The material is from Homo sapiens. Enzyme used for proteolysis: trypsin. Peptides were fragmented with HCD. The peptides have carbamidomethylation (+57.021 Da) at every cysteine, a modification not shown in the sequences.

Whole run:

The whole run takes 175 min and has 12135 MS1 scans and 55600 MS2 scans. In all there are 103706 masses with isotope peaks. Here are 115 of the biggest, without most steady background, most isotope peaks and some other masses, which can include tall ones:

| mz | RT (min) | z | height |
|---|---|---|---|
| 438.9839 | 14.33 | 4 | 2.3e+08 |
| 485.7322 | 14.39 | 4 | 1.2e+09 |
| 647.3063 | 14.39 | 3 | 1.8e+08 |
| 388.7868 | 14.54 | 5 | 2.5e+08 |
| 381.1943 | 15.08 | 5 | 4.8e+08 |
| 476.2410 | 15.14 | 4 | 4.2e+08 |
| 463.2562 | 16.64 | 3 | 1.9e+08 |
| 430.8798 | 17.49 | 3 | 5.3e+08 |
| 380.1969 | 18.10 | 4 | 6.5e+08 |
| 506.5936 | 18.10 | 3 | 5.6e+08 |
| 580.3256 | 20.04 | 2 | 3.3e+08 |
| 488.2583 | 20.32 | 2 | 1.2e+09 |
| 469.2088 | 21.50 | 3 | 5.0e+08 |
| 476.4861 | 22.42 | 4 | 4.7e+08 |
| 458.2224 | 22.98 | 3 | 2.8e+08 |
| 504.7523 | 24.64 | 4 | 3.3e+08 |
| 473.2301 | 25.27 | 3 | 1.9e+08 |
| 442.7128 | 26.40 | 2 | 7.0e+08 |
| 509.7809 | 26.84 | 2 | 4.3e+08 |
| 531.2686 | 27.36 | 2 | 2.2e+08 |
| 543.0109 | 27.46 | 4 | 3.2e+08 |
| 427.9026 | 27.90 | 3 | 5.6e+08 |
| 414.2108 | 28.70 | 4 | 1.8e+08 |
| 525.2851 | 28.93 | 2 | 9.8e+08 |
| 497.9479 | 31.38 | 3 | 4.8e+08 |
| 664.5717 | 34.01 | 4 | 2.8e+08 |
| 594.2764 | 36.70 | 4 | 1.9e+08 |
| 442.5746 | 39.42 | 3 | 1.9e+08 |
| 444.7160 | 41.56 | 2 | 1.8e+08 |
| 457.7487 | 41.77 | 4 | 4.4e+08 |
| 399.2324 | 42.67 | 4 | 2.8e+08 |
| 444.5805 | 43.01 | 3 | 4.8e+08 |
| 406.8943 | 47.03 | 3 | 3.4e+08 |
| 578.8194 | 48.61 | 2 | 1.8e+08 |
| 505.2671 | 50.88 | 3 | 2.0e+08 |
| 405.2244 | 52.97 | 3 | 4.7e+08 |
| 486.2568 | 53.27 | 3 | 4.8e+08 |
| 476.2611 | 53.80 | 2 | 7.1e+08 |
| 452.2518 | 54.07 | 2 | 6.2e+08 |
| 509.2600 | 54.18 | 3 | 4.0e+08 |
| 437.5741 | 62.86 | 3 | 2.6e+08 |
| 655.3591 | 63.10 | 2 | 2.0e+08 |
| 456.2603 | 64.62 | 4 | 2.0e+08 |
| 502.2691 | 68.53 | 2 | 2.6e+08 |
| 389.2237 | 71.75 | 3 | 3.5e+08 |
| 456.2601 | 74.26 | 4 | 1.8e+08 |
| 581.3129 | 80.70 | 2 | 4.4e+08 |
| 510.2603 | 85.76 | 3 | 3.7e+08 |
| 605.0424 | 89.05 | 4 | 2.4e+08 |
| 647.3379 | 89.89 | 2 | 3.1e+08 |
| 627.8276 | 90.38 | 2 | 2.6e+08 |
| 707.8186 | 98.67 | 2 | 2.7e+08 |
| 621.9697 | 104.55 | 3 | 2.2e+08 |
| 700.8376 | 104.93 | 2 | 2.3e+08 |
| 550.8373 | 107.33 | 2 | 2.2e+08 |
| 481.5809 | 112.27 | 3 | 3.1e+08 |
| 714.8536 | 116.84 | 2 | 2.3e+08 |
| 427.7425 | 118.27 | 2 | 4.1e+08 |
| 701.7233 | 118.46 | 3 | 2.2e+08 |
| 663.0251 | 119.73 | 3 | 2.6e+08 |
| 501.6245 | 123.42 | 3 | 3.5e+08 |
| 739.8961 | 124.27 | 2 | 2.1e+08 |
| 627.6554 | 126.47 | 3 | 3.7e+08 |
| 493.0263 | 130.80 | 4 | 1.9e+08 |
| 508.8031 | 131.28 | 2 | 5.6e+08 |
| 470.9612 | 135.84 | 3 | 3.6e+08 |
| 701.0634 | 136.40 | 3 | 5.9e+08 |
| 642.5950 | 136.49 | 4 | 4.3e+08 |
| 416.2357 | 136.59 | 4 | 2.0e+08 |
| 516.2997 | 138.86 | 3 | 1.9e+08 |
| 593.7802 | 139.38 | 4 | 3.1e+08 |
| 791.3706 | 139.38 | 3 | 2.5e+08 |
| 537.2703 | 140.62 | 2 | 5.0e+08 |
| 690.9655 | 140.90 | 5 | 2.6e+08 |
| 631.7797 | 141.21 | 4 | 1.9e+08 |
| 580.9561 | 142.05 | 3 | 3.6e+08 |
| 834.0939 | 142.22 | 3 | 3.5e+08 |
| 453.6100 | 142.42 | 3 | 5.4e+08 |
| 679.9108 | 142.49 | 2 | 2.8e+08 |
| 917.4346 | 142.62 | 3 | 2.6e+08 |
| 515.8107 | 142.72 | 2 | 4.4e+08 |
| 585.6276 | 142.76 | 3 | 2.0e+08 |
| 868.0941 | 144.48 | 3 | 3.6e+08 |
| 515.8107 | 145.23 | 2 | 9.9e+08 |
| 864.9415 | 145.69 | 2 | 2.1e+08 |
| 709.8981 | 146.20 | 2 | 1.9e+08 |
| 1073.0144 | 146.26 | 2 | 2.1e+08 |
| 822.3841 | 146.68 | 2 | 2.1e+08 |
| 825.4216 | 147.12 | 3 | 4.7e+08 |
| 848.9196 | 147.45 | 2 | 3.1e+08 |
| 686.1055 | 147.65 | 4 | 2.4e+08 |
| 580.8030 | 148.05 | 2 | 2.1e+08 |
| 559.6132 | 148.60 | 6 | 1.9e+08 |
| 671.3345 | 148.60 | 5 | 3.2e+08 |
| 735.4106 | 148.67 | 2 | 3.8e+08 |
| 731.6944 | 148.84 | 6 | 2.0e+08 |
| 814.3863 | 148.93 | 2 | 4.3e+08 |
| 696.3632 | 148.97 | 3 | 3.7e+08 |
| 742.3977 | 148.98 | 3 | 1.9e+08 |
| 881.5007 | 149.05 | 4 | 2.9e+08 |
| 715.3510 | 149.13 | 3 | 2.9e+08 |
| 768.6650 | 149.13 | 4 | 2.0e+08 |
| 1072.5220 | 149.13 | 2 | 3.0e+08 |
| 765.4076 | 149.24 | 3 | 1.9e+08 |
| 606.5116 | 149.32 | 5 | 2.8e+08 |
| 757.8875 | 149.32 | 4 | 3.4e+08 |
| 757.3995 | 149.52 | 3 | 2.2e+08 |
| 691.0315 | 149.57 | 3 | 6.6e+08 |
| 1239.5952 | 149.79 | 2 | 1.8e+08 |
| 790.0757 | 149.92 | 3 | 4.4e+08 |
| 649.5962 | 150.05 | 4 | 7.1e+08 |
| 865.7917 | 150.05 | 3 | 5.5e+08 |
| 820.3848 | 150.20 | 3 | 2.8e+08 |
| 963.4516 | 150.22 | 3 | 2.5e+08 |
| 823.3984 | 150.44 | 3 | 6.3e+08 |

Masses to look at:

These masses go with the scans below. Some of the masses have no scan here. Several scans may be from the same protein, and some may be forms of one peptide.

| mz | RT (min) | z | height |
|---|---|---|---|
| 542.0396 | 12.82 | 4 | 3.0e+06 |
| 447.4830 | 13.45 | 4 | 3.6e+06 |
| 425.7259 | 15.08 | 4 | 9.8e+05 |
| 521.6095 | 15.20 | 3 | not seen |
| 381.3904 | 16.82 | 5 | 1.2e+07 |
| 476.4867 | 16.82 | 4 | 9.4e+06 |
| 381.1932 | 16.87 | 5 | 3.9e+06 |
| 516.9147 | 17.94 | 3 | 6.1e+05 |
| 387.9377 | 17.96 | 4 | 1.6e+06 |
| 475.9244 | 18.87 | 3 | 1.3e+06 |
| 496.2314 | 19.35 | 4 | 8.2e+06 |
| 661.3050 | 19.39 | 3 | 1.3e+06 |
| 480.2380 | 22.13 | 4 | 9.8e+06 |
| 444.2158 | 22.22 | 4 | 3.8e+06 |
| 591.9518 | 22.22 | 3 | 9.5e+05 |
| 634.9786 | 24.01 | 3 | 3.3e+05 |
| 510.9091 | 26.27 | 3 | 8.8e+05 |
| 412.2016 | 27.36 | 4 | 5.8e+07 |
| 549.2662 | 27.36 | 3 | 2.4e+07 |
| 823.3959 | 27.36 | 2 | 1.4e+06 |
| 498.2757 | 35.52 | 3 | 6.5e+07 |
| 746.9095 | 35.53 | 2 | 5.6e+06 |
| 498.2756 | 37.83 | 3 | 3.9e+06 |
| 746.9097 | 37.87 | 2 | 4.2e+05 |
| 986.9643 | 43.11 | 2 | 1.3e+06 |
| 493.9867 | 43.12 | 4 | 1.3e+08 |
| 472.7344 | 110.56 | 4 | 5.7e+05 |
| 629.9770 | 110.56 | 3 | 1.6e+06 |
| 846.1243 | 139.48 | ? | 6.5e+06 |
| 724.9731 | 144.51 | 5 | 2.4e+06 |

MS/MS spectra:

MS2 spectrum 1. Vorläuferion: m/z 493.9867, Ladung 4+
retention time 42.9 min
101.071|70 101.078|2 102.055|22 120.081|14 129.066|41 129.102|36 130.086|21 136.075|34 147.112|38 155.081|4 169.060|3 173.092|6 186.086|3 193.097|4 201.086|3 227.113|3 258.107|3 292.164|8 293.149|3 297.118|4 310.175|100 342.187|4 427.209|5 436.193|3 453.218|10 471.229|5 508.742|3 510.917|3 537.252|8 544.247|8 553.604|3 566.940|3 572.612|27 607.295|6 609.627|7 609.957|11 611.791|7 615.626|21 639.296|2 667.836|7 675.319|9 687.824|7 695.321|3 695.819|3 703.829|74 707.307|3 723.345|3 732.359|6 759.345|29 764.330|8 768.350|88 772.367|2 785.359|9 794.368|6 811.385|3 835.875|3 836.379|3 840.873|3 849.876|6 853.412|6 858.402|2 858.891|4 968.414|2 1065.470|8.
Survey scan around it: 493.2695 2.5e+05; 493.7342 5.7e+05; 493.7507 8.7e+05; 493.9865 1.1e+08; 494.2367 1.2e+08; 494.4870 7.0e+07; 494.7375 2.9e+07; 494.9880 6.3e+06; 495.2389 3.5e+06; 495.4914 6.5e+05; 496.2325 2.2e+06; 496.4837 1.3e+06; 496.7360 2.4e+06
Sequences that fit:
  GAEGQRPGFGYGGRASDYK [high]
Interpreted peaks: 101.07 = a2, 102.06 = Imm-E, 120.08 = Imm-F, 129.07 = b2, 129.10 = y1-H2O, 130.09 = y1-NH3, 136.08 = Imm-Y, 147.11 = y1, 155.08 = int PG, 173.09 = int AE-CO, 186.09 = int GQ, 201.09 = int AE, 258.11 = b3, 292.16 = y2-H2O, 293.15 = y2-NH3, 297.12 = b4-H2O, 310.18 = y2, 342.19 = int GQR, 427.21 = y8 2+, 471.23 = int EGQR, 508.74 = y9 2+, 510.92 = y14 3+, 537.25 = y10 2+, 553.60 = y15 3+, 572.61 = y16 3+, 615.63 = y17 3+, 639.30 = y12 2+, 687.82 = y13 2+, 836.38 = y8-NH3, 853.41 = y8

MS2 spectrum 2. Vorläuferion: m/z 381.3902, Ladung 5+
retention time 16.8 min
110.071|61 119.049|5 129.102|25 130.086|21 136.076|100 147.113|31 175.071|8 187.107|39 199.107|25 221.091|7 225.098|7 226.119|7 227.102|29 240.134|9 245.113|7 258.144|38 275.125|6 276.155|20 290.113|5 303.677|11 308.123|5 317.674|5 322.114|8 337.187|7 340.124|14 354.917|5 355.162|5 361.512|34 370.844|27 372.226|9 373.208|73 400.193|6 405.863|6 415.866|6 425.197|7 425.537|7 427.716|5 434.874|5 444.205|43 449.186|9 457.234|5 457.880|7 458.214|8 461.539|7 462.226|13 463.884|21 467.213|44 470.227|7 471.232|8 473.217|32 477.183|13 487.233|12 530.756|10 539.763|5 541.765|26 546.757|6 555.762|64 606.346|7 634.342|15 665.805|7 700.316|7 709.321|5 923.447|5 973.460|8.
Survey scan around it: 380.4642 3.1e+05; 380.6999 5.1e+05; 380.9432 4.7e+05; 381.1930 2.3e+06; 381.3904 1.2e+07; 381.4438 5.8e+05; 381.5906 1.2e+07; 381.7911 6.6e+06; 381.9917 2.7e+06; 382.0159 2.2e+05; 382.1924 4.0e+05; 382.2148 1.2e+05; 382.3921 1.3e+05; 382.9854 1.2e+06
Sequences that fit:
  DSHHPARTAHYGSLPQ(+0.98)K [high]
Interpreted peaks: 110.07 = Imm-H, 129.10 = y1-H2O, 130.09 = y1-NH3, 136.08 = Imm-Y, 147.11 = y1, 175.07 = a2, 187.11 = y3 2+, 199.11 = int PQ(+0.98)-CO, 221.09 = int YG, 225.10 = int SH, 227.10 = int PQ(+0.98), 258.14 = y2-H2O, 275.13 = int HH, 276.16 = y2, 290.11 = int YGS-H2O, 308.12 = int YGS, 322.11 = b3-H2O, 340.12 = b3, 370.84 = b10 3+, 373.21 = y3, 425.20 = b11 3+, 444.21 = b12 3+, 449.19 = a4, 473.22 = b13 3+, 477.18 = b4, 487.23 = b9 2+, 546.76 = b10-H2O 2+, 555.76 = b10 2+, 634.34 = int PARTAH, 665.81 = b12 2+, 700.32 = b13-H2O 2+, 709.32 = b13 2+, 973.46 = b9

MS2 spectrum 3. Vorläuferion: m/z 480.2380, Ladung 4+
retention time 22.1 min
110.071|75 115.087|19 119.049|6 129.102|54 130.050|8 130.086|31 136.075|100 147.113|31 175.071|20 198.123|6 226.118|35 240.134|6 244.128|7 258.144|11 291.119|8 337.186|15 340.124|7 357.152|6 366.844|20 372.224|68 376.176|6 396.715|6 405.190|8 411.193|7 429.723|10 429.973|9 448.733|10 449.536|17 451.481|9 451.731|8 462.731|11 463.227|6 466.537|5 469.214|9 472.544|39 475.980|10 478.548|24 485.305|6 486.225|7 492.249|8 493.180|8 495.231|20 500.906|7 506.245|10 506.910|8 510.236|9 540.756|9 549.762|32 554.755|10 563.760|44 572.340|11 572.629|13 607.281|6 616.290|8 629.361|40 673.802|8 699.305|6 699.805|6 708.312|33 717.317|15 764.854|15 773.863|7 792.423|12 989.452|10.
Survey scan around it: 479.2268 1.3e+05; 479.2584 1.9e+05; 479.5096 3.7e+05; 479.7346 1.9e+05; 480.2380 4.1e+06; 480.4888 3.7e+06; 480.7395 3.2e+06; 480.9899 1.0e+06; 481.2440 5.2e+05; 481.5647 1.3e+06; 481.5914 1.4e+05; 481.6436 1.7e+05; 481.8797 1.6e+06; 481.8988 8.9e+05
Sequences that fit:
  DSHHP(+15.99)ARTAHYGSLPQK [low]
  DSHH(+15.99)PARTAHYGSLPQK [very low]
Positional isomers that this scan does not fully resolve.
Interpreted peaks (best match): 110.07 = Imm-H, 129.10 = y1-H2O, 130.09 = y1-NH3, 136.08 = Imm-Y, 147.11 = y1, 175.07 = a2, 198.12 = int PQ-CO, 226.12 = int PQ, 258.14 = y2-NH3, 340.12 = b3, 372.22 = y3, 376.18 = b10 3+, 396.72 = y7 2+, 429.72 = y15 4+, 429.97 = y15 4+ 13C, 449.54 = b12 3+, 451.48 = y16 4+, 451.73 = y16 4+ 13C, 475.98 = precursor-NH3 4+, 478.55 = b13 3+, 485.31 = y4, 486.23 = b9-H2O 2+, 492.25 = y9-NH3 2+, 495.23 = b9 2+, 554.76 = b10-H2O 2+, 563.76 = b10 2+, 572.34 = y5, 572.63 = y15 3+, 629.36 = y6, 673.80 = b12 2+, 708.31 = b13-H2O 2+, 717.32 = b13 2+, 764.85 = b14-H2O 2+, 773.86 = b14 2+, 792.42 = y7, 989.45 = b9

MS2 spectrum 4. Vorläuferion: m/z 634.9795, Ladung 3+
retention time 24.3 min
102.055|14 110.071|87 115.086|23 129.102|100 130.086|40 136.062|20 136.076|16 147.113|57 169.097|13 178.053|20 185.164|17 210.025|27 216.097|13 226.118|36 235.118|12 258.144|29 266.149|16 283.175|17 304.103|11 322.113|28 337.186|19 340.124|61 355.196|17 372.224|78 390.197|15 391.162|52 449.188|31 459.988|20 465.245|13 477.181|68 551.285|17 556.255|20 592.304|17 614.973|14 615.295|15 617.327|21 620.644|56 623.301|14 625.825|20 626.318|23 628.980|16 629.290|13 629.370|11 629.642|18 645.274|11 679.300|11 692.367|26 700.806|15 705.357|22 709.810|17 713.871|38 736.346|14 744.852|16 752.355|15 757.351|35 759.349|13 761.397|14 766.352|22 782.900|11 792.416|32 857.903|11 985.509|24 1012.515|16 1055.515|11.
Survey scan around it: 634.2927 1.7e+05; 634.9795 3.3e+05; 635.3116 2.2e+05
The same neutral mass as scan 2, in a different charge state, but 7 min later. A modification may sit on another residue here, which would move the fragments between the two sites. Shared peaks include scan 2's b3, b4 and y1.
Sequences that fit:
  DSHHPAR(+0.98)TAHYGSLPQK [fairly high]
Interpreted peaks: 110.07 = Imm-H, 129.10 = y1-H2O, 130.09 = y1-NH3, 136.08 = Imm-Y, 147.11 = y1, 169.10 = int PA, 226.12 = int PQ, 235.12 = int HP, 258.14 = y2-NH3, 322.11 = b3-H2O, 340.12 = b3, 355.20 = y3-NH3, 372.22 = y3, 449.19 = a4, 465.25 = y8 2+, 477.18 = b4, 551.29 = y10 2+, 556.26 = b10 2+, 628.98 = precursor-H2O 3+, 629.37 = y6, 645.27 = b6, 700.81 = b13-H2O 2+, 705.36 = y13-NH3 2+, 709.81 = b13 2+, 713.87 = y13 2+, 757.35 = b14-H2O 2+, 766.35 = b14 2+, 792.42 = y7

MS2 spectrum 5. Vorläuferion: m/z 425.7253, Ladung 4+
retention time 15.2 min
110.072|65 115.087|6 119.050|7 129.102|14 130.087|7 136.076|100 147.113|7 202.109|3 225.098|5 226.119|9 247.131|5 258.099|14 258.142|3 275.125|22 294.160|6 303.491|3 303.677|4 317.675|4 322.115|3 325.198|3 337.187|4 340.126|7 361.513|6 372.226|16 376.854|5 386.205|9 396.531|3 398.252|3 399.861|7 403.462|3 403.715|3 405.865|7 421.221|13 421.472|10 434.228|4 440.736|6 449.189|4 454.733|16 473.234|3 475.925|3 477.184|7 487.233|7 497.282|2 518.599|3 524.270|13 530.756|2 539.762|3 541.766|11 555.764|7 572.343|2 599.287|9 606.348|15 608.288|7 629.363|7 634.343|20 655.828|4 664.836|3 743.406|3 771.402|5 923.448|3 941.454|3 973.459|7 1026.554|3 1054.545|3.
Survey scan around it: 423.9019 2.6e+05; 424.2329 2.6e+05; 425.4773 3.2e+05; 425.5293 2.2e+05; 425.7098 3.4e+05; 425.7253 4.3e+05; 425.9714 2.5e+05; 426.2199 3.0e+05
Against scan 4, this peptide measures about 203.04 Da lighter. Shared peaks include that scan's y1, y3 and y6. Moved by the same mass, divided by the ion's charge: scan 4's b10 2+ to 454.73 (b8 2+ here), b13 2+ to 608.29 (b11 2+ here), b14 2+ to 664.84 (b12 2+ here).
Sequences that fit:
  HHPARTAHYGSLPQK [high]
Interpreted peaks: 110.07 = Imm-H, 129.10 = y1-H2O, 130.09 = y1-NH3, 136.08 = Imm-Y, 147.11 = y1, 226.12 = int PQ, 247.13 = a2, 258.14 = y2-NH3, 275.13 = b2, 303.49 = b8 3+, 325.20 = int PAR, 372.23 = y3, 376.85 = b10 3+, 386.21 = b7 2+, 405.87 = b11 3+, 421.22 = precursor-H2O 4+, 421.47 = precursor-NH3 4+, 454.73 = b8 2+, 475.93 = y13 3+, 497.28 = int PARTA, 518.60 = b14 3+, 572.34 = y5, 599.29 = b11-H2O 2+, 608.29 = b11 2+, 629.36 = y6, 634.34 = int PARTAH, 655.83 = b12-H2O 2+, 664.84 = b12 2+, 743.41 = a7, 771.40 = b7

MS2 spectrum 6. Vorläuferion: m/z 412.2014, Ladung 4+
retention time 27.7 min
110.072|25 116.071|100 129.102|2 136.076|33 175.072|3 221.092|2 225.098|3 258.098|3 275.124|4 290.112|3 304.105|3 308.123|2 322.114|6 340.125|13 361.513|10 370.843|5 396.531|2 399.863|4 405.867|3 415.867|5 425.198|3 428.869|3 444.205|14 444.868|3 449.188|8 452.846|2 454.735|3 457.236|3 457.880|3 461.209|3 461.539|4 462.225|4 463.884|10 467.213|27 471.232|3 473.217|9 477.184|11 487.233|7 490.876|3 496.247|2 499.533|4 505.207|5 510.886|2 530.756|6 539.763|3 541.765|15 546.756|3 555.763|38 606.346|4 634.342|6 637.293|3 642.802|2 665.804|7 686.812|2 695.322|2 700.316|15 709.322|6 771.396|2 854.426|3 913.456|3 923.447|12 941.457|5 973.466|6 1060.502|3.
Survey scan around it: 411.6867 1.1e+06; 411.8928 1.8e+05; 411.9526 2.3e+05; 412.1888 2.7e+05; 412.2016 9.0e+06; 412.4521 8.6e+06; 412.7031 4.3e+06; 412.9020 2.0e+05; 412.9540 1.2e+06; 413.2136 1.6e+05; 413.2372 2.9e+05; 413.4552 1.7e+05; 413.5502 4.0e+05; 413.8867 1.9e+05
Compared with scan 2, the neutral mass is about 257.14 Da lighter. The peaks in common include scan 2's b9 2+, b10 2+, b10 3+, b11 3+, b12 2+, b12 3+, b13 2+ and b13 3+. Moved by the same mass: scan 2's y3 to 116.07 (y1 here).
Sequences that fit:
  DSHHPARTAHYGSLP [high]
Interpreted peaks: 110.07 = Imm-H, 116.07 = y1, 136.08 = Imm-Y, 175.07 = a2, 221.09 = int YG, 225.10 = int SH, 275.12 = int HH, 290.11 = int YGS-H2O, 308.12 = int YGS, 322.11 = b3-H2O, 340.13 = b3, 370.84 = b10 3+, 425.20 = b11 3+, 444.21 = b12 3+, 449.19 = a4, 473.22 = b13 3+, 477.18 = b4, 487.23 = b9 2+, 546.76 = b10-H2O 2+, 555.76 = b10 2+, 634.34 = int PARTAH, 637.29 = b11 2+, 665.80 = b12 2+, 700.32 = b13-H2O 2+, 709.32 = b13 2+, 973.47 = b9

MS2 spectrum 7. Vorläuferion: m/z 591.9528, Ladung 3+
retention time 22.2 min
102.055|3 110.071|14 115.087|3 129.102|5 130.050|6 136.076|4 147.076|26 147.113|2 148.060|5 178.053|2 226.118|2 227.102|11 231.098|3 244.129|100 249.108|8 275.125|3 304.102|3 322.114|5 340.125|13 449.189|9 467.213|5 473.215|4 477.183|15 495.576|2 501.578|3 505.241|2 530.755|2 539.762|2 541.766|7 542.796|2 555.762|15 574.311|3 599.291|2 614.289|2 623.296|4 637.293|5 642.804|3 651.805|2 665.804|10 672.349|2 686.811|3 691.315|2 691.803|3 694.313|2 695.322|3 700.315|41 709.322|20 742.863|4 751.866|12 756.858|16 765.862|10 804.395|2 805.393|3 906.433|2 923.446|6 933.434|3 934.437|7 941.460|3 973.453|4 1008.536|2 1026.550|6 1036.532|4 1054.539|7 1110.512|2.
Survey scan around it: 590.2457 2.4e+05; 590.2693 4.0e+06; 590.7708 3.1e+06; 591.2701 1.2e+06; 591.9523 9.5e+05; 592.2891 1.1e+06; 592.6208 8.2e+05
Relative to scan 6, this peptide measures about 128.06 Da heavier. Recurring here: scan 6's b3, b4, b9, b10 2+, b11 2+, b12 2+ and b13 2+. Moved by the same mass: that scan's y1 to 244.13 (y2 here).
Sequences that fit:
  DSHHPARTAHYGSLPQ [high]
Interpreted peaks: 110.07 = Imm-H, 130.05 = y1-NH3, 136.08 = Imm-Y, 147.08 = y1, 226.12 = y2-H2O, 227.10 = y2-NH3, 244.13 = y2, 275.13 = int HH, 322.11 = b3-H2O, 340.13 = b3, 449.19 = a4, 473.22 = int TAHY, 477.18 = b4, 555.76 = b10 2+, 637.29 = b11 2+, 665.80 = b12 2+, 700.32 = b13-H2O 2+, 709.32 = b13 2+, 756.86 = b14-H2O 2+, 765.86 = b14 2+, 973.45 = b9, 1110.51 = b10

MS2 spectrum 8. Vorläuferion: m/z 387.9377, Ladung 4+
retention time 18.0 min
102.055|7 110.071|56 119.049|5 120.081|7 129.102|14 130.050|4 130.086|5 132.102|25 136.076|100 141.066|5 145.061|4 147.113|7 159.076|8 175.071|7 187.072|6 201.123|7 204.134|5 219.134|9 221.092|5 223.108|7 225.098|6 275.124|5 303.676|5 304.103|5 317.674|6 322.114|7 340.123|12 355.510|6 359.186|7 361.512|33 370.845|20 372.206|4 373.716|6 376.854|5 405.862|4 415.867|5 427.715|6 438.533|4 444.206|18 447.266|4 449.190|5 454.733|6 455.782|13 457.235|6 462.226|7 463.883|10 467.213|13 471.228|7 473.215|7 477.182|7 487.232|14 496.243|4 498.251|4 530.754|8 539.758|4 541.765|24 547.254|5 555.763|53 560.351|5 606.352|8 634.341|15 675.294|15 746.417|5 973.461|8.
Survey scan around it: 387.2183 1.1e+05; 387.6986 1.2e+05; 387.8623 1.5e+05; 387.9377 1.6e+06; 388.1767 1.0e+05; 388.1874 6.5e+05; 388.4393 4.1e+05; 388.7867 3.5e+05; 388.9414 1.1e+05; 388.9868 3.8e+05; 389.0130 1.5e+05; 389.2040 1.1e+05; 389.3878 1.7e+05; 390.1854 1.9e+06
Compared with scan 6, the neutral mass is about 97.05 Da lighter. Shared peaks include scan 6's b3, b4, b9, b9 2+, b10 2+, b10 3+, b12 3+ and b13 3+.
Sequences that fit:
  DSHHPARTAHYGSL [medium]
Interpreted peaks: 110.07 = Imm-H, 132.10 = y1, 136.08 = Imm-Y, 145.06 = int GS, 175.07 = a2, 201.12 = y2-H2O, 219.13 = y2, 221.09 = int YG, 225.10 = int SH, 275.12 = int HH, 322.11 = b3-H2O, 340.12 = b3, 370.85 = b10 3+, 444.21 = b12 3+, 449.19 = a4, 473.22 = b13 3+, 477.18 = b4, 487.23 = b9 2+, 547.25 = b10-NH3 2+, 555.76 = b10 2+, 634.34 = int PARTAH, 973.46 = b9

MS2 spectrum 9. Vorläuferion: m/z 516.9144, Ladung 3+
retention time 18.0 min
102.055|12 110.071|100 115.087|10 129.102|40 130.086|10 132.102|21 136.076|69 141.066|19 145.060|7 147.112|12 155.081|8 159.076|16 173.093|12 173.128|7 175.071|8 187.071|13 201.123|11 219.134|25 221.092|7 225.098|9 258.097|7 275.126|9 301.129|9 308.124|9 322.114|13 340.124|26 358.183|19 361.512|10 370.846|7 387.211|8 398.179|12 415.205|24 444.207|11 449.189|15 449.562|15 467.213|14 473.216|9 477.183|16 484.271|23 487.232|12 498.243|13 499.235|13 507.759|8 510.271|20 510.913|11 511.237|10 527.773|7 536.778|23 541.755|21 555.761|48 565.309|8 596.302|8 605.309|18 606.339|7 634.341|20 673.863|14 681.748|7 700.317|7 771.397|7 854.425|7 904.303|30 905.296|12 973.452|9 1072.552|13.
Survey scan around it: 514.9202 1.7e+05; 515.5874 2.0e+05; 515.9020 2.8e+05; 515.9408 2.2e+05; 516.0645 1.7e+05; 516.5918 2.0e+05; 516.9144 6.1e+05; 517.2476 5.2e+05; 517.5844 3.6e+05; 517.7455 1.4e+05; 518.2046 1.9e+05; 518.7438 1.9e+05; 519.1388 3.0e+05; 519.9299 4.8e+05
Against scan 6, this peptide measures about 97.06 Da lighter. Shared peaks include scan 6's b3, b4, b9, b9 2+ and b10 2+.
Sequences that fit:
  DSHHPARTAHYGSL [fairly high]
Interpreted peaks: 110.07 = Imm-H, 132.10 = y1, 136.08 = Imm-Y, 145.06 = int GS, 155.08 = int TA-H2O, 173.09 = int TA, 175.07 = a2, 201.12 = y2-H2O, 219.13 = y2, 221.09 = int YG, 225.10 = int SH, 275.13 = int HH, 301.13 = int HY, 308.12 = int YGS, 322.11 = b3-H2O, 340.12 = b3, 449.19 = a4, 449.56 = y12 3+, 473.22 = int TAHY, 477.18 = b4, 487.23 = b9 2+, 510.91 = precursor-H2O 3+, 511.24 = precursor-NH3 3+, 527.77 = y10-H2O 2+, 536.78 = y10 2+, 555.76 = b10 2+, 596.30 = y11-H2O 2+, 605.31 = y11 2+, 634.34 = int PARTAH, 700.32 = b13-H2O 2+, 973.45 = b9, 1072.55 = y10

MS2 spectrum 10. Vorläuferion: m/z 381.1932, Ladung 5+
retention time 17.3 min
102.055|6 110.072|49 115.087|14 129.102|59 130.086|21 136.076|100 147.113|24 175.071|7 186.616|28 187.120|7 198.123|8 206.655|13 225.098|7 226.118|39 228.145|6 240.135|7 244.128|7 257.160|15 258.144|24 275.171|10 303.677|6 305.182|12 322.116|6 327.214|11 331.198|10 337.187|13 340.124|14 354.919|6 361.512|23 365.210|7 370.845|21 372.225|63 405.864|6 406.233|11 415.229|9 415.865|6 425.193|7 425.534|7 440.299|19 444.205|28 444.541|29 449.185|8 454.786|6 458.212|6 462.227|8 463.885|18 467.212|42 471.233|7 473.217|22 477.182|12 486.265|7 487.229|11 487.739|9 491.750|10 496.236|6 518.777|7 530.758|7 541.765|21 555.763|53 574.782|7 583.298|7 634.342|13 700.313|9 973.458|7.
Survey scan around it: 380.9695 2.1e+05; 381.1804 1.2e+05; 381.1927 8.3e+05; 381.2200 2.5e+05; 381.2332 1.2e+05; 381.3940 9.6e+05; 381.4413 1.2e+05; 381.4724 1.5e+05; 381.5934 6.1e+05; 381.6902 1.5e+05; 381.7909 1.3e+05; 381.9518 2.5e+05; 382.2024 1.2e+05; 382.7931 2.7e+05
Relative to scan 2, the neutral mass is about 0.98 Da lighter. The peaks in common include scan 2's b9, b9 2+, b10 2+, b10 3+, b11 3+, b12 3+, b13 3+ and y1. Shifted by that mass, divided by the ion's charge: scan 2's y2 to 275.17, y3 to 372.23, y3 2+ to 186.62.
Sequences that fit:
  DSHHPARTAHYGSLPQK [high]
Interpreted peaks: 110.07 = Imm-H, 129.10 = y1-H2O, 130.09 = y1-NH3, 136.08 = Imm-Y, 147.11 = y1, 175.07 = a2, 186.62 = y3 2+, 187.12 = y3 2+ 13C, 198.12 = int PQ-CO, 225.10 = int SH, 226.12 = int PQ, 228.15 = int AR, 257.16 = y2-H2O, 258.14 = y2-NH3, 275.17 = y2, 322.12 = b3-H2O, 340.12 = b3, 370.85 = b10 3+, 372.23 = y3, 425.19 = b11 3+, 444.21 = b12 3+, 444.54 = b12 3+ 13C, 449.19 = a4, 473.22 = b13 3+, 477.18 = b4, 487.23 = b9 2+, 555.76 = b10 2+, 634.34 = int PARTAH, 700.31 = b13-H2O 2+, 973.46 = b9

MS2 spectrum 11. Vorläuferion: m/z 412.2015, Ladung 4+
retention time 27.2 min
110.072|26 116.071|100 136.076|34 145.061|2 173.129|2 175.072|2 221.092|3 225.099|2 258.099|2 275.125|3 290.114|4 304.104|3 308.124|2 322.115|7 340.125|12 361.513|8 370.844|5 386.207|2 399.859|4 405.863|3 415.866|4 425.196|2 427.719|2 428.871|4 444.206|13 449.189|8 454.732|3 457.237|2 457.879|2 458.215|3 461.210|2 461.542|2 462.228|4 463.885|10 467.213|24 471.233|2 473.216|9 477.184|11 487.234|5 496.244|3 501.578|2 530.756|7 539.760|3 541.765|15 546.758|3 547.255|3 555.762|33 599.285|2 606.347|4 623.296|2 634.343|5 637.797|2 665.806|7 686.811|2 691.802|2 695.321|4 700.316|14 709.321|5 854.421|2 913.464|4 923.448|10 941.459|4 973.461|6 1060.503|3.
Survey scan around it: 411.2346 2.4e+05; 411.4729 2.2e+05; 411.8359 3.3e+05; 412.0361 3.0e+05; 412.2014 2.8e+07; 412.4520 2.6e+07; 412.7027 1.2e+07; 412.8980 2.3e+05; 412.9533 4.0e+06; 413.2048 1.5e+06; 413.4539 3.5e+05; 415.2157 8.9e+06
Same precursor as scan 6. The peaks in common include that scan's b10 2+, b10 3+, b11 3+, b12 2+, b12 3+, b13 2+, b13 3+ and y1.
Sequences that fit:
  DSHHPARTAHYGSLP [high]
Interpreted peaks: 110.07 = Imm-H, 116.07 = y1, 136.08 = Imm-Y, 145.06 = int GS, 175.07 = a2, 221.09 = int YG, 225.10 = int SH, 275.13 = int HH, 290.11 = int YGS-H2O, 308.12 = int YGS, 322.12 = b3-H2O, 340.13 = b3, 370.84 = b10 3+, 425.20 = b11 3+, 444.21 = b12 3+, 449.19 = a4, 473.22 = b13 3+, 477.18 = b4, 487.23 = b9 2+, 546.76 = b10-H2O 2+, 547.26 = b10-H2O 2+ 13C, 555.76 = b10 2+, 634.34 = int PARTAH, 665.81 = b12 2+, 700.32 = b13-H2O 2+, 709.32 = b13 2+, 973.46 = b9

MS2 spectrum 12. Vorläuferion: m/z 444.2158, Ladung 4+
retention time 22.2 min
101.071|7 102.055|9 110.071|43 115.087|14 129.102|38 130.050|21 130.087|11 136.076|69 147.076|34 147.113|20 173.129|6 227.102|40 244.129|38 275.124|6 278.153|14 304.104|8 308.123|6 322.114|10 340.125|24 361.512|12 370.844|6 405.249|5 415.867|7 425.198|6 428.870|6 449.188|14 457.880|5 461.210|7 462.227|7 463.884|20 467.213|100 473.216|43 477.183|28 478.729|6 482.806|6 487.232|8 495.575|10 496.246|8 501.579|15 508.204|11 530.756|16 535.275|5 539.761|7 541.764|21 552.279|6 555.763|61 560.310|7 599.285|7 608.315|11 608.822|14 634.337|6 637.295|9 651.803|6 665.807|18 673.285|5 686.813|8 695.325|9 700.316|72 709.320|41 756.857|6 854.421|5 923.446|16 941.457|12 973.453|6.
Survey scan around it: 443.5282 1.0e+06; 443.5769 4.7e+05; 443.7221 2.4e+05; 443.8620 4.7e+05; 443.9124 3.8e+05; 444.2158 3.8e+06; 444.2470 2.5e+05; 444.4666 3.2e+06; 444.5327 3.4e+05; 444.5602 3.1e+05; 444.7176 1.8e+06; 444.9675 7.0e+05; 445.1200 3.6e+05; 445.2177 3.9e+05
Same neutral mass as scan 7, at another charge and at about the same time. Recurring here: that scan's b4, b9, b10 2+, b11 2+, b12 2+, b13 2+, y1 and y2.
Sequences that fit:
  DSHHPARTAHYGSLPQ [high]
Interpreted peaks: 101.07 = Imm-Q, 110.07 = Imm-H, 130.05 = y1-NH3, 136.08 = Imm-Y, 147.08 = y1, 227.10 = y2-NH3, 244.13 = y2, 275.12 = int HH, 308.12 = int YGS, 322.11 = b3-H2O, 340.13 = b3, 370.84 = b10 3+, 425.20 = b11 3+, 449.19 = a4, 473.22 = b13 3+, 477.18 = b4, 487.23 = b9 2+, 555.76 = b10 2+, 634.34 = int PARTAH, 637.30 = b11 2+, 665.81 = b12 2+, 700.32 = b13-H2O 2+, 709.32 = b13 2+, 756.86 = b14-H2O 2+, 854.42 = y8-H2O, 973.45 = b9

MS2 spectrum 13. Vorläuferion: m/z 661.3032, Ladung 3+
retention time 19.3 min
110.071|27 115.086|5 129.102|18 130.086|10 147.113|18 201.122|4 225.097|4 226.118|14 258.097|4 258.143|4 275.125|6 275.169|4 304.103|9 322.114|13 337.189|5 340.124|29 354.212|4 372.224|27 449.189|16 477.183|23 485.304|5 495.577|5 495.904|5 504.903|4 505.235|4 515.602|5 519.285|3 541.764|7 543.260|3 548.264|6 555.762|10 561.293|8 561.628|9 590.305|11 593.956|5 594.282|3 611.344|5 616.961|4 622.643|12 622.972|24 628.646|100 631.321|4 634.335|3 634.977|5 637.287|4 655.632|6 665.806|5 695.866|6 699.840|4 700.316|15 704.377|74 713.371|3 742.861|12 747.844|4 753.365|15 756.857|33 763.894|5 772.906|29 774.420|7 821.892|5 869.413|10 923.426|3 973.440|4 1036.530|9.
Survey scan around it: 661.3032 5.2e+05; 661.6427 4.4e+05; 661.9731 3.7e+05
Against scan 10, this peptide measures about 79.96 Da heavier. Recurring here: that scan's b3, b4, b10 2+, y1, y2 and y3.
Sequences that fit:
  DSHHPARTAHYGS(+79.97)LPQK [high]
Interpreted peaks: 110.07 = Imm-H, 129.10 = y1-H2O, 130.09 = y1-NH3, 147.11 = y1, 225.10 = int SH, 226.12 = int PQ, 258.14 = y2-NH3, 275.13 = int HH, 275.17 = y2, 322.11 = b3-H2O, 340.12 = b3, 354.21 = y3-H2O, 372.22 = y3, 449.19 = a4, 477.18 = b4, 485.30 = y4, 505.24 = y8 2+, 548.26 = y14 3+, 555.76 = b10 2+, 611.34 = y6-H3PO4, 628.65 = precursor-H3PO4 3+, 637.29 = b11 2+, 655.63 = precursor-NH3 3+, 665.81 = b12 2+, 700.32 = b13-H3PO4 2+, 704.38 = y13-H3PO4 2+, 753.37 = y13 2+, 756.86 = b14-H3PO4 2+, 772.91 = y14-H3PO4 2+, 774.42 = y7-H3PO4, 821.89 = y14 2+, 869.41 = b16-H3PO4 2+

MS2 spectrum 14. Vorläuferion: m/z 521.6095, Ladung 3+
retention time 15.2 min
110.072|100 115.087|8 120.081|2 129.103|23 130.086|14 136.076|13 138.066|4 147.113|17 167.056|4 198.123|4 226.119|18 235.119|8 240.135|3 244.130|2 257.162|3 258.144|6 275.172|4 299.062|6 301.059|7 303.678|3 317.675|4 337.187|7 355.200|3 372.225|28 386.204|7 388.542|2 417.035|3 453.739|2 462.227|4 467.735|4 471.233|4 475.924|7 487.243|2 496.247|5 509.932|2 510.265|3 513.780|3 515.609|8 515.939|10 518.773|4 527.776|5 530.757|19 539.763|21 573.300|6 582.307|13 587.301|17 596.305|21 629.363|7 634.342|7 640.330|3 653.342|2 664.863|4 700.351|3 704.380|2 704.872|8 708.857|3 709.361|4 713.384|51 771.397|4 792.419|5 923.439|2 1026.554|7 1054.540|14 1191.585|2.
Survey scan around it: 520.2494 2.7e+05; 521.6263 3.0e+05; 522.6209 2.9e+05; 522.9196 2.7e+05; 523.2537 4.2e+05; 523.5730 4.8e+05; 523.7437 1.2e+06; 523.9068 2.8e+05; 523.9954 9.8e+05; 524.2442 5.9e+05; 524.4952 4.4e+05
Against scan 5, this peptide measures about 137.07 Da lighter. Shared peaks include scan 5's y1, y3, y6 and y13 3+. Shifted by that mass, divided by the ion's charge: that scan's b7 to 634.34 (b6 here), b7 2+ to 317.68 (b6 2+ here), b8 2+ to 386.20 (b7 2+ here), b11 2+ to 539.76 (b10 2+ here), b12 2+ to 596.31 (b11 2+ here).
Sequences that fit:
  HPARTAHYGSLPQK [high]
Interpreted peaks: 110.07 = Imm-H, 129.10 = y1-H2O, 130.09 = y1-NH3, 136.08 = Imm-Y, 147.11 = y1, 198.12 = int PQ-CO, 226.12 = int PQ, 235.12 = b2, 257.16 = y2-H2O, 258.14 = y2-NH3, 275.17 = y2, 317.68 = b6 2+, 355.20 = y3-NH3, 372.23 = y3, 386.20 = b7 2+, 467.74 = b8 2+, 475.92 = y13 3+, 487.24 = b9-H2O 2+, 496.25 = b9 2+, 515.61 = precursor-H2O 3+, 515.94 = precursor-NH3 3+, 530.76 = b10-H2O 2+, 539.76 = b10 2+, 587.30 = b11-H2O 2+, 596.31 = b11 2+, 629.36 = y6, 634.34 = b6, 664.86 = y12 2+, 700.35 = b13-NH3 2+, 704.38 = y13-H2O 2+, 704.87 = y13-NH3 2+, 708.86 = b13 2+, 709.36 = b13 2+ 13C, 713.38 = y13 2+, 771.40 = b7, 792.42 = y7

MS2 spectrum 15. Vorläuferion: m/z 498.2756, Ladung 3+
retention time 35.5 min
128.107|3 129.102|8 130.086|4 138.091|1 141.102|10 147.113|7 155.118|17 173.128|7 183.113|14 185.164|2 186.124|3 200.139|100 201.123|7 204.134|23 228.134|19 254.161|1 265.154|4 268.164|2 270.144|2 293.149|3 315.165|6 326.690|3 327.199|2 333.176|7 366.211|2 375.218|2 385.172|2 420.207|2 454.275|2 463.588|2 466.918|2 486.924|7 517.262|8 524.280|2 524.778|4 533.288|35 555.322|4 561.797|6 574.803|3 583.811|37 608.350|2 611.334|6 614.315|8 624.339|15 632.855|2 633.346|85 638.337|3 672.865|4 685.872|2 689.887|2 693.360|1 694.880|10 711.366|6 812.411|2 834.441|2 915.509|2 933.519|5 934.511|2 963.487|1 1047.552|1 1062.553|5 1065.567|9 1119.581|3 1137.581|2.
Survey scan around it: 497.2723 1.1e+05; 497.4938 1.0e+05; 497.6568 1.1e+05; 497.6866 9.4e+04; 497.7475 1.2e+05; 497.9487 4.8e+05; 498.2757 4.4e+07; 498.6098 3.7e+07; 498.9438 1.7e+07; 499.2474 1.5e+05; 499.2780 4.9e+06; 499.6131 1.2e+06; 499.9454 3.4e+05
Sequences that fit:
  NIVTPRTPPPSQ(+0.98)GK [high]
Interpreted peaks: 129.10 = y1-H2O, 130.09 = y1-NH3, 147.11 = y1, 173.13 = int VT-CO, 183.11 = int VT-H2O, 186.12 = y2-H2O, 200.14 = a2, 201.12 = int VT, 204.13 = y2, 228.13 = b2, 254.16 = int PR, 315.17 = y3-H2O, 327.20 = b3, 333.18 = y3, 420.21 = y4, 454.28 = int VTPR, 517.26 = y5, 524.28 = y10-H2O 2+, 524.78 = y10-NH3 2+, 533.29 = y10 2+, 574.80 = y11-H2O 2+, 583.81 = y11 2+, 614.32 = y6, 624.34 = y12-H2O 2+, 633.35 = y12 2+, 689.89 = y13 2+, 693.36 = y7-H2O, 711.37 = y7, 812.41 = y8, 1047.55 = y10-H2O, 1065.57 = y10

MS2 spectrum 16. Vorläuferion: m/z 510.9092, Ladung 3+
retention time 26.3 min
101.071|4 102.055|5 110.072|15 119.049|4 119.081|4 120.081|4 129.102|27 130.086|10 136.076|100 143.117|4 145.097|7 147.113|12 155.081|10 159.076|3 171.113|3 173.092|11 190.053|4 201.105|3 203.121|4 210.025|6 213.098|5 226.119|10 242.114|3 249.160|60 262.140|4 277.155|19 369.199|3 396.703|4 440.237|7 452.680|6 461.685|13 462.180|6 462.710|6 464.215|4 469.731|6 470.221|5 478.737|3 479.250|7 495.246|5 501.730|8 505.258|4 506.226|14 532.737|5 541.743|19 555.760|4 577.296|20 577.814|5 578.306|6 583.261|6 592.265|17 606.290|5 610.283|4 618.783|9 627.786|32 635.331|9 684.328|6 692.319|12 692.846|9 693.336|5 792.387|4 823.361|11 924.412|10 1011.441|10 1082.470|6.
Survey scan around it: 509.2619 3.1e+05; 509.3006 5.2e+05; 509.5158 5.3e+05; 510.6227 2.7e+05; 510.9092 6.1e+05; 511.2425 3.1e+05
Sequences that fit:
  YLATASTMDHARHG [high]
Interpreted peaks: 110.07 = Imm-H, 136.08 = Imm-Y, 145.10 = int AT-CO, 155.08 = int AT-H2O, 159.08 = int AS, 173.09 = int AT, 213.10 = y2, 249.16 = a2, 277.16 = b2, 369.20 = y3, 440.24 = y4, 462.71 = y8 2+, 506.23 = y9 2+, 532.74 = y10-H2O 2+, 541.74 = y10 2+, 577.30 = y5, 583.26 = y11-H2O 2+, 592.27 = y11 2+, 618.78 = y12-H2O 2+, 627.79 = y12 2+, 684.33 = y13 2+, 692.32 = y6, 823.36 = y7, 924.41 = y8, 1011.44 = y9, 1082.47 = y10

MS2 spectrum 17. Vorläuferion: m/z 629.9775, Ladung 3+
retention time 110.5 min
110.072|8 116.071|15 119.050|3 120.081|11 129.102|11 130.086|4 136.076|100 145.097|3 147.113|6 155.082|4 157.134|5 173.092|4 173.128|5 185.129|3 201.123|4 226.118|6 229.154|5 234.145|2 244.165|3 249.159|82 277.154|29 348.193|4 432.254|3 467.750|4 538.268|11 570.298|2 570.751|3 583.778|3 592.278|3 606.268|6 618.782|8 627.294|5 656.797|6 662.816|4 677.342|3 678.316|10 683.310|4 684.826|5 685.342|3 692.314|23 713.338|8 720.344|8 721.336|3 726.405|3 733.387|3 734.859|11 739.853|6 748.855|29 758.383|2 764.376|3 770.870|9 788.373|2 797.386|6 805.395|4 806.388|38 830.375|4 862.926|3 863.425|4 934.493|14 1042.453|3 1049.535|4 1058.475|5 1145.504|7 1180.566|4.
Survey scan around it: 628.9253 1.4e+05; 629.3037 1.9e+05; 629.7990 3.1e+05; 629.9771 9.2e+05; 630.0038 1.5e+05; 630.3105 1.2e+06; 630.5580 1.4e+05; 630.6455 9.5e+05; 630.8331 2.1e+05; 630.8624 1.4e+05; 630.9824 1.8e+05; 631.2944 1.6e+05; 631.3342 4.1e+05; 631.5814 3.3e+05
Compared with scan 16, this peptide measures about 357.20 Da heavier. The peaks in common include scan 16's b2. Moved by the same mass: scan 16's y2 to 570.30 (y5 here), y3 to 726.41 (y6 here), y5 to 934.49 (y8 here), y6 to 1049.54 (y9 here), y7 to 1180.57 (y10 here).
Sequences that fit:
  YLATASTMDHARHGFLP [high]
Interpreted peaks: 110.07 = Imm-H, 116.07 = y1, 120.08 = Imm-F, 136.08 = Imm-Y, 145.10 = int AT-CO, 155.08 = int AT-H2O, 157.13 = int LA-CO, 173.09 = int AT, 185.13 = int LA, 229.15 = y2, 249.16 = a2, 277.15 = b2, 348.19 = b3, 467.75 = y8 2+, 570.30 = y5, 684.83 = y12 2+, 720.34 = y13 2+, 726.41 = y6, 770.87 = y14 2+, 797.39 = y15-H2O 2+, 806.39 = y15 2+, 830.38 = b15 2+, 862.93 = y16 2+, 863.43 = y16 2+ 13C, 934.49 = y8, 1049.54 = y9, 1180.57 = y10

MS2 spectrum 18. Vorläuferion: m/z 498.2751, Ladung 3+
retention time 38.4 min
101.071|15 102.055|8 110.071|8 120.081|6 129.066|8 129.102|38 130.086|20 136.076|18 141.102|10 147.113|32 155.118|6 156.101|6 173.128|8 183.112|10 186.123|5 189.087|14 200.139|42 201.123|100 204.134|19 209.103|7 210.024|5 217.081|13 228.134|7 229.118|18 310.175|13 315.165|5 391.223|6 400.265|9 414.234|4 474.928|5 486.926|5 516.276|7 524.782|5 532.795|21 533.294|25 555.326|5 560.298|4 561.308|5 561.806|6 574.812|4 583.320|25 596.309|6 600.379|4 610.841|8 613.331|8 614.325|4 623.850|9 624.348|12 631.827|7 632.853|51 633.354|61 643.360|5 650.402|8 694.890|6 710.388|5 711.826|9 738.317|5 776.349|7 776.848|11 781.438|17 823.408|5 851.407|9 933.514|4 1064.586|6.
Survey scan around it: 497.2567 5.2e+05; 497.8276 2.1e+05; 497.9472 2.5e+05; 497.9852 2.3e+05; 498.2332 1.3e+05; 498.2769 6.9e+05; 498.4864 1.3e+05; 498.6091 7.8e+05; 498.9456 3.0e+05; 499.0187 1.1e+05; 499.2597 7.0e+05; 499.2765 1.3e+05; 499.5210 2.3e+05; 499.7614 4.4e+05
Sequences that fit:
  N(+0.98)IVTPRTPPPSQGK [high]
Interpreted peaks: 101.07 = Imm-Q, 129.10 = y1-H2O, 130.09 = y1-NH3, 147.11 = y1, 186.12 = y2-H2O, 201.12 = a2, 204.13 = y2, 229.12 = b2, 310.18 = b3-H2O, 315.17 = y3-NH3, 516.28 = y5, 532.80 = y10 2+, 533.29 = y10 2+ 13C, 583.32 = y11 2+, 596.31 = y6-NH3, 613.33 = y6, 623.85 = y12-H2O 2+, 624.35 = y12-H2O 2+ 13C, 632.85 = y12 2+, 633.35 = y12 2+ 13C, 710.39 = y7, 1064.59 = y10

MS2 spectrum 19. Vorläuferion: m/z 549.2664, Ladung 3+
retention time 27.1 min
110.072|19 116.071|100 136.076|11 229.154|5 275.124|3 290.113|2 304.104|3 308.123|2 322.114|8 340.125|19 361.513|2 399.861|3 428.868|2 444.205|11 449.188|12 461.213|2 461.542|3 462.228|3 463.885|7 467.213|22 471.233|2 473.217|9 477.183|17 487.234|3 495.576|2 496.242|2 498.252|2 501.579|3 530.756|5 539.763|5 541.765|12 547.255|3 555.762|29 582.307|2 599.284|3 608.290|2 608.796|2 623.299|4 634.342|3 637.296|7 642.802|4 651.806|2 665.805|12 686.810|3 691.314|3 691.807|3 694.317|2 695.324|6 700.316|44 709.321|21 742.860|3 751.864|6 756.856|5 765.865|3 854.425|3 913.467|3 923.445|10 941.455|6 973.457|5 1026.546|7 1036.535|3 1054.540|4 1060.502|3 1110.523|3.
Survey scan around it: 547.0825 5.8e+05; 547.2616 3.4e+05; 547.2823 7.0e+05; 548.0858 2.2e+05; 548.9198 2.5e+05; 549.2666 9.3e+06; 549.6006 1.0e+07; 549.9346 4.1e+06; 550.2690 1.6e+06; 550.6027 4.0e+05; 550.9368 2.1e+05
The same neutral mass as scan 11, at another charge and at about the same time. Shared peaks include scan 11's b3, b4, b9, b9 2+, b10 2+, b12 2+, b13 2+ and y1.
Sequences that fit:
  DSHHPARTAHYGSLP [high]
Interpreted peaks: 110.07 = Imm-H, 116.07 = y1, 136.08 = Imm-Y, 229.15 = y2, 275.12 = int HH, 290.11 = int YGS-H2O, 308.12 = int YGS, 322.11 = b3-H2O, 340.13 = b3, 449.19 = a4, 473.22 = int TAHY, 477.18 = b4, 487.23 = b9 2+, 547.26 = b10-NH3 2+, 555.76 = b10 2+, 634.34 = int PARTAH, 637.30 = b11 2+, 665.81 = b12 2+, 700.32 = b13-H2O 2+, 709.32 = b13 2+, 756.86 = b14-H2O 2+, 765.87 = b14 2+, 973.46 = b9, 1054.54 = y10-H2O, 1110.52 = b10

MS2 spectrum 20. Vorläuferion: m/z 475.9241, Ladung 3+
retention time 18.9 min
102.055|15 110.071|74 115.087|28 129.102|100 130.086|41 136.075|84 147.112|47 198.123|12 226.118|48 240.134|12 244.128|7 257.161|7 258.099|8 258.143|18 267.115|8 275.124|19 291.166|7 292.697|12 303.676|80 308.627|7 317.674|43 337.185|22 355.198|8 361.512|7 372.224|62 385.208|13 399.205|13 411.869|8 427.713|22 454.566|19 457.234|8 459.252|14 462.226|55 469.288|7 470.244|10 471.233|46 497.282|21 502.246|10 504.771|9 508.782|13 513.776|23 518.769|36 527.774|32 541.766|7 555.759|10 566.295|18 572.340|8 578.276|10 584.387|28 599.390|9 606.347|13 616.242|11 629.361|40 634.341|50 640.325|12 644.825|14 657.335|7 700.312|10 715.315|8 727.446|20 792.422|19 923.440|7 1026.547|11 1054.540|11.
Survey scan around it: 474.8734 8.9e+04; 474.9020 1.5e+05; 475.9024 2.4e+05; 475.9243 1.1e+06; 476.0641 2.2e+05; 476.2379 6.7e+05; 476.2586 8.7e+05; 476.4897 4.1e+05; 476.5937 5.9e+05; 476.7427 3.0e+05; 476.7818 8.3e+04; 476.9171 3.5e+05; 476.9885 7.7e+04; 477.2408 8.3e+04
Relative to scan 14, this peptide measures about 137.06 Da lighter. Recurring here: that scan's y1, y3, y6 and y7. Moved by the same mass, divided by the ion's charge: that scan's b6 to 497.28 (b5 here), b7 to 634.34 (b6 here), b7 2+ to 317.67 (b6 2+ here), b8 2+ to 399.21 (b7 2+ here), b9 2+ to 427.71 (b8 2+ here).
Sequences that fit:
  PARTAHYGSLPQK [high]
Interpreted peaks: 110.07 = Imm-H, 129.10 = y1-H2O, 130.09 = y1-NH3, 136.08 = Imm-Y, 147.11 = y1, 198.12 = int PQ-CO, 226.12 = int PQ, 257.16 = y2-H2O, 258.14 = y2-NH3, 317.67 = b6 2+, 355.20 = y3-NH3, 372.22 = y3, 399.21 = b7 2+, 427.71 = b8 2+, 462.23 = b9-H2O 2+, 469.29 = a5, 470.24 = precursor-NH3 3+, 471.23 = b9 2+, 497.28 = b5, 518.77 = b10-H2O 2+, 527.77 = b10 2+, 572.34 = y5, 606.35 = a6, 629.36 = y6, 634.34 = b6, 640.33 = b12 2+, 792.42 = y7, 923.44 = b9-H2O, 1026.55 = a10, 1054.54 = b10

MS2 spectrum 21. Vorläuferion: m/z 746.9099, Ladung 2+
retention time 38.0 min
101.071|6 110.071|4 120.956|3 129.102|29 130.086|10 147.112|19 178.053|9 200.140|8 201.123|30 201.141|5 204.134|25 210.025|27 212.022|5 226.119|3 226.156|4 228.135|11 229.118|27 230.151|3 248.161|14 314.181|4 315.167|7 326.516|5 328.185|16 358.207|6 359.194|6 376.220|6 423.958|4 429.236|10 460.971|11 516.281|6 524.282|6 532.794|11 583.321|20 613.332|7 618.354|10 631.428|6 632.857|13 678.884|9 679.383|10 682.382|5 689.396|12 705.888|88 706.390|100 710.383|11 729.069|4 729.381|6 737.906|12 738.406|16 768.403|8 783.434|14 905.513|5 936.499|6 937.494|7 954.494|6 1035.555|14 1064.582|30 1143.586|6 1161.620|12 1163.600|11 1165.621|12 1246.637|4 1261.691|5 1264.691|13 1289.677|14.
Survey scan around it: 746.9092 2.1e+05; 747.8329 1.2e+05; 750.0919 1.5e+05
The same neutral mass as scan 18, in a different charge state and at about the same time. The peaks in common include that scan's y2, y5, y6, y7, y10, y10 2+, y11 2+ and y12 2+.
Sequences that fit:
  N(+0.98)IVTPRTPPPSQGK [high]
Interpreted peaks: 101.07 = Imm-Q, 129.10 = y1-H2O, 130.09 = y1-NH3, 147.11 = y1, 201.12 = a2, 204.13 = y2, 229.12 = b2, 314.18 = y3-H2O, 315.17 = y3-NH3, 328.19 = b3, 429.24 = b4, 516.28 = y5, 524.28 = y10-NH3 2+, 532.79 = y10 2+, 583.32 = y11 2+, 613.33 = y6, 632.86 = y12 2+, 682.38 = b6, 689.40 = y13 2+, 710.38 = y7, 737.91 = precursor-H2O 2+, 738.41 = precursor-NH3 2+, 783.43 = b7, 1064.58 = y10, 1161.62 = b11, 1165.62 = y11, 1261.69 = a12, 1264.69 = y12, 1289.68 = b12

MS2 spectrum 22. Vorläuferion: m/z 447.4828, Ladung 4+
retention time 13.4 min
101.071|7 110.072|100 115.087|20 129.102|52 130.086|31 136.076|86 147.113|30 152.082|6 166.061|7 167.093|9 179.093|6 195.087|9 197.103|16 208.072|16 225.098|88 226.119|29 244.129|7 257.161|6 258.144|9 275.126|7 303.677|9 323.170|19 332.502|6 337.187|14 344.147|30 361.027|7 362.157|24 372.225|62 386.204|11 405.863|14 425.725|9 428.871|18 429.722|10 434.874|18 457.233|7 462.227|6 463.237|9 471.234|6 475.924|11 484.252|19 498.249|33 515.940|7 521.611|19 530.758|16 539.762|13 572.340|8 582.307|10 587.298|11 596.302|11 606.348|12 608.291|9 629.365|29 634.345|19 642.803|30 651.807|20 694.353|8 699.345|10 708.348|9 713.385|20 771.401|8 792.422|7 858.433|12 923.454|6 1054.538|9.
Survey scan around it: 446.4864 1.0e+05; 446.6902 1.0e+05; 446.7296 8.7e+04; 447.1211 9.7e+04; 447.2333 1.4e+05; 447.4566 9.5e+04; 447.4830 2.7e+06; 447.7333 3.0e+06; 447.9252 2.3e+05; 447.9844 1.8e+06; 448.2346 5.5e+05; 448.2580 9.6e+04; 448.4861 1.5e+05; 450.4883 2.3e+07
Relative to scan 5, the neutral mass is about 87.03 Da heavier. Recurring here: scan 5's y1, y3, y5, y6 and y13 3+. Moved by the same mass, divided by the ion's charge: that scan's b2 to 362.16 (b3 here), b7 to 858.43 (b8 here), b7 2+ to 429.72 (b8 2+ here), b8 2+ to 498.25 (b9 2+ here), b8 3+ to 332.50 (b9 3+ here).
Sequences that fit:
  SHHPARTAHYGSLPQK [high]
Interpreted peaks: 101.07 = Imm-Q, 110.07 = Imm-H, 129.10 = y1-H2O, 130.09 = y1-NH3, 136.08 = Imm-Y, 147.11 = y1, 197.10 = a2, 225.10 = b2, 226.12 = int PQ, 257.16 = y2-H2O, 258.14 = y2-NH3, 275.13 = int HH, 332.50 = b9 3+, 344.15 = b3-H2O, 362.16 = b3, 372.23 = y3, 405.86 = b11 3+, 425.73 = y15 4+, 429.72 = b8 2+, 434.87 = b12 3+, 475.92 = y13 3+, 498.25 = b9 2+, 521.61 = y14 3+, 572.34 = y5, 608.29 = b11 2+, 629.37 = y6, 634.35 = int PARTAH, 642.80 = b12-H2O 2+, 651.81 = b12 2+, 699.35 = b13-H2O 2+, 708.35 = b13 2+, 713.39 = y13 2+, 792.42 = y7, 858.43 = b8

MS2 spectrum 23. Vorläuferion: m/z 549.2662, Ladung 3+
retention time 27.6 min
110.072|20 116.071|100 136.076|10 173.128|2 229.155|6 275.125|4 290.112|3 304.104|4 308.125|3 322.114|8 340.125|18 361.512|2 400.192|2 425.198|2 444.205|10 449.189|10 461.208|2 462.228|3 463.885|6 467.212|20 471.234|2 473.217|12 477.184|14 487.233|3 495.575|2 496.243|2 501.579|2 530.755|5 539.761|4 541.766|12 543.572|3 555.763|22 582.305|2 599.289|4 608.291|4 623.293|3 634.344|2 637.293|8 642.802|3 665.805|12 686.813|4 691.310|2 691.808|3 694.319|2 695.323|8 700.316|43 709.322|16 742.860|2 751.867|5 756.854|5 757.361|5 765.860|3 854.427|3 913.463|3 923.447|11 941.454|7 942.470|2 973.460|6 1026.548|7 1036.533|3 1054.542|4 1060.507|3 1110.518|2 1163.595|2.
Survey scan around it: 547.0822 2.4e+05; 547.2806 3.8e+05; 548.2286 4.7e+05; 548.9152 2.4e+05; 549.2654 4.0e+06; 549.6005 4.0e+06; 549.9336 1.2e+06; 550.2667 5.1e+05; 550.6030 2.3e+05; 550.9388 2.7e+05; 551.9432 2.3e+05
Same neutral mass as scan 11, in a different charge state and at about the same time. Recurring here: scan 11's b3, b4, b9, b9 2+, b10 2+, b12 2+, b13 2+ and y1.
Sequences that fit:
  DSHHPARTAHYGSLP [high]
Interpreted peaks: 110.07 = Imm-H, 116.07 = y1, 136.08 = Imm-Y, 229.16 = y2, 275.13 = int HH, 290.11 = int YGS-H2O, 308.13 = int YGS, 322.11 = b3-H2O, 340.13 = b3, 449.19 = a4, 473.22 = int TAHY, 477.18 = b4, 487.23 = b9 2+, 555.76 = b10 2+, 634.34 = int PARTAH, 637.29 = b11 2+, 665.81 = b12 2+, 700.32 = b13-H2O 2+, 709.32 = b13 2+, 756.85 = b14-H2O 2+, 757.36 = b14-H2O 2+ 13C, 765.86 = b14 2+, 973.46 = b9, 1054.54 = y10-H2O, 1110.52 = b10

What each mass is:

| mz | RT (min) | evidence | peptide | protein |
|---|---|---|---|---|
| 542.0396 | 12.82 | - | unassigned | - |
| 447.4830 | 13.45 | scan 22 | SHHPARTAHYGSLPQK | MBP |
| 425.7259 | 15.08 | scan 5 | HHPARTAHYGSLPQK | MBP |
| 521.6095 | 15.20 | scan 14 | HPARTAHYGSLPQK | MBP |
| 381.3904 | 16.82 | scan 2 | DSHHPARTAHYGSLPQ(+0.98)K | MBP |
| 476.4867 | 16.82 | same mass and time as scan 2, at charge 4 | DSHHPARTAHYGSLPQ(+0.98)K | MBP |
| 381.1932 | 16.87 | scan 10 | DSHHPARTAHYGSLPQK | MBP |
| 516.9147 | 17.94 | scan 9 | DSHHPARTAHYGSL | MBP |
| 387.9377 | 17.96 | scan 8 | DSHHPARTAHYGSL (uncertain) | MBP, if the peptide is right |
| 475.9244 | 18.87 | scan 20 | PARTAHYGSLPQK | MBP |
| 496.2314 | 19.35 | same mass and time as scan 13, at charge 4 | DSHHPARTAHYGS(+79.97)LPQK | MBP |
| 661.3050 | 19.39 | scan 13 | DSHHPARTAHYGS(+79.97)LPQK | MBP |
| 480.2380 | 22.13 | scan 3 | DSHHP(+15.99)ARTAHYGSLPQK (only a guess) | MBP, if the peptide is right |
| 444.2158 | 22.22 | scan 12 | DSHHPARTAHYGSLPQ | MBP |
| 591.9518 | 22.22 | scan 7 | DSHHPARTAHYGSLPQ | MBP |
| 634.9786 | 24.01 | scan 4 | DSHHPAR(+0.98)TAHYGSLPQK | MBP |
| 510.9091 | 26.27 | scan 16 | YLATASTMDHARHG | MBP |
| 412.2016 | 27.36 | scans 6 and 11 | DSHHPARTAHYGSLP | MBP |
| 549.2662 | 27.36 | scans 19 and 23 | DSHHPARTAHYGSLP | MBP |
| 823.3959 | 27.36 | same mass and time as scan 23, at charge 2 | DSHHPARTAHYGSLP | MBP |
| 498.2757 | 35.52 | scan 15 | NIVTPRTPPPSQ(+0.98)GK | MBP |
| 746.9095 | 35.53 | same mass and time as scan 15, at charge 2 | NIVTPRTPPPSQ(+0.98)GK | MBP |
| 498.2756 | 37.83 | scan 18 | N(+0.98)IVTPRTPPPSQGK | MBP |
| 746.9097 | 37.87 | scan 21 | N(+0.98)IVTPRTPPPSQGK | MBP |
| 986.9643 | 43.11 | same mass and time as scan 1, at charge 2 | GAEGQRPGFGYGGRASDYK | MBP |
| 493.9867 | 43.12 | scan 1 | GAEGQRPGFGYGGRASDYK | MBP |
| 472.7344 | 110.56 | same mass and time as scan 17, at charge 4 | YLATASTMDHARHGFLP | MBP |
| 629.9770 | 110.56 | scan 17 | YLATASTMDHARHGFLP | MBP |
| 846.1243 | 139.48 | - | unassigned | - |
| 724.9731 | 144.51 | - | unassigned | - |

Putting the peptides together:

- Scans 1, 2, 4, 5, 6, 7, 9, 10, 11, 12, 13, 14, 15, 16, 17, 18, 19, 20, 21, 22 and 23: 12 peptides of Myelin basic protein (MBP, P02686). These scans cover residues 148-164, 193-209, 226-239 and 251-269 of its 304 residues. Scans 3 and 8 may belong here too.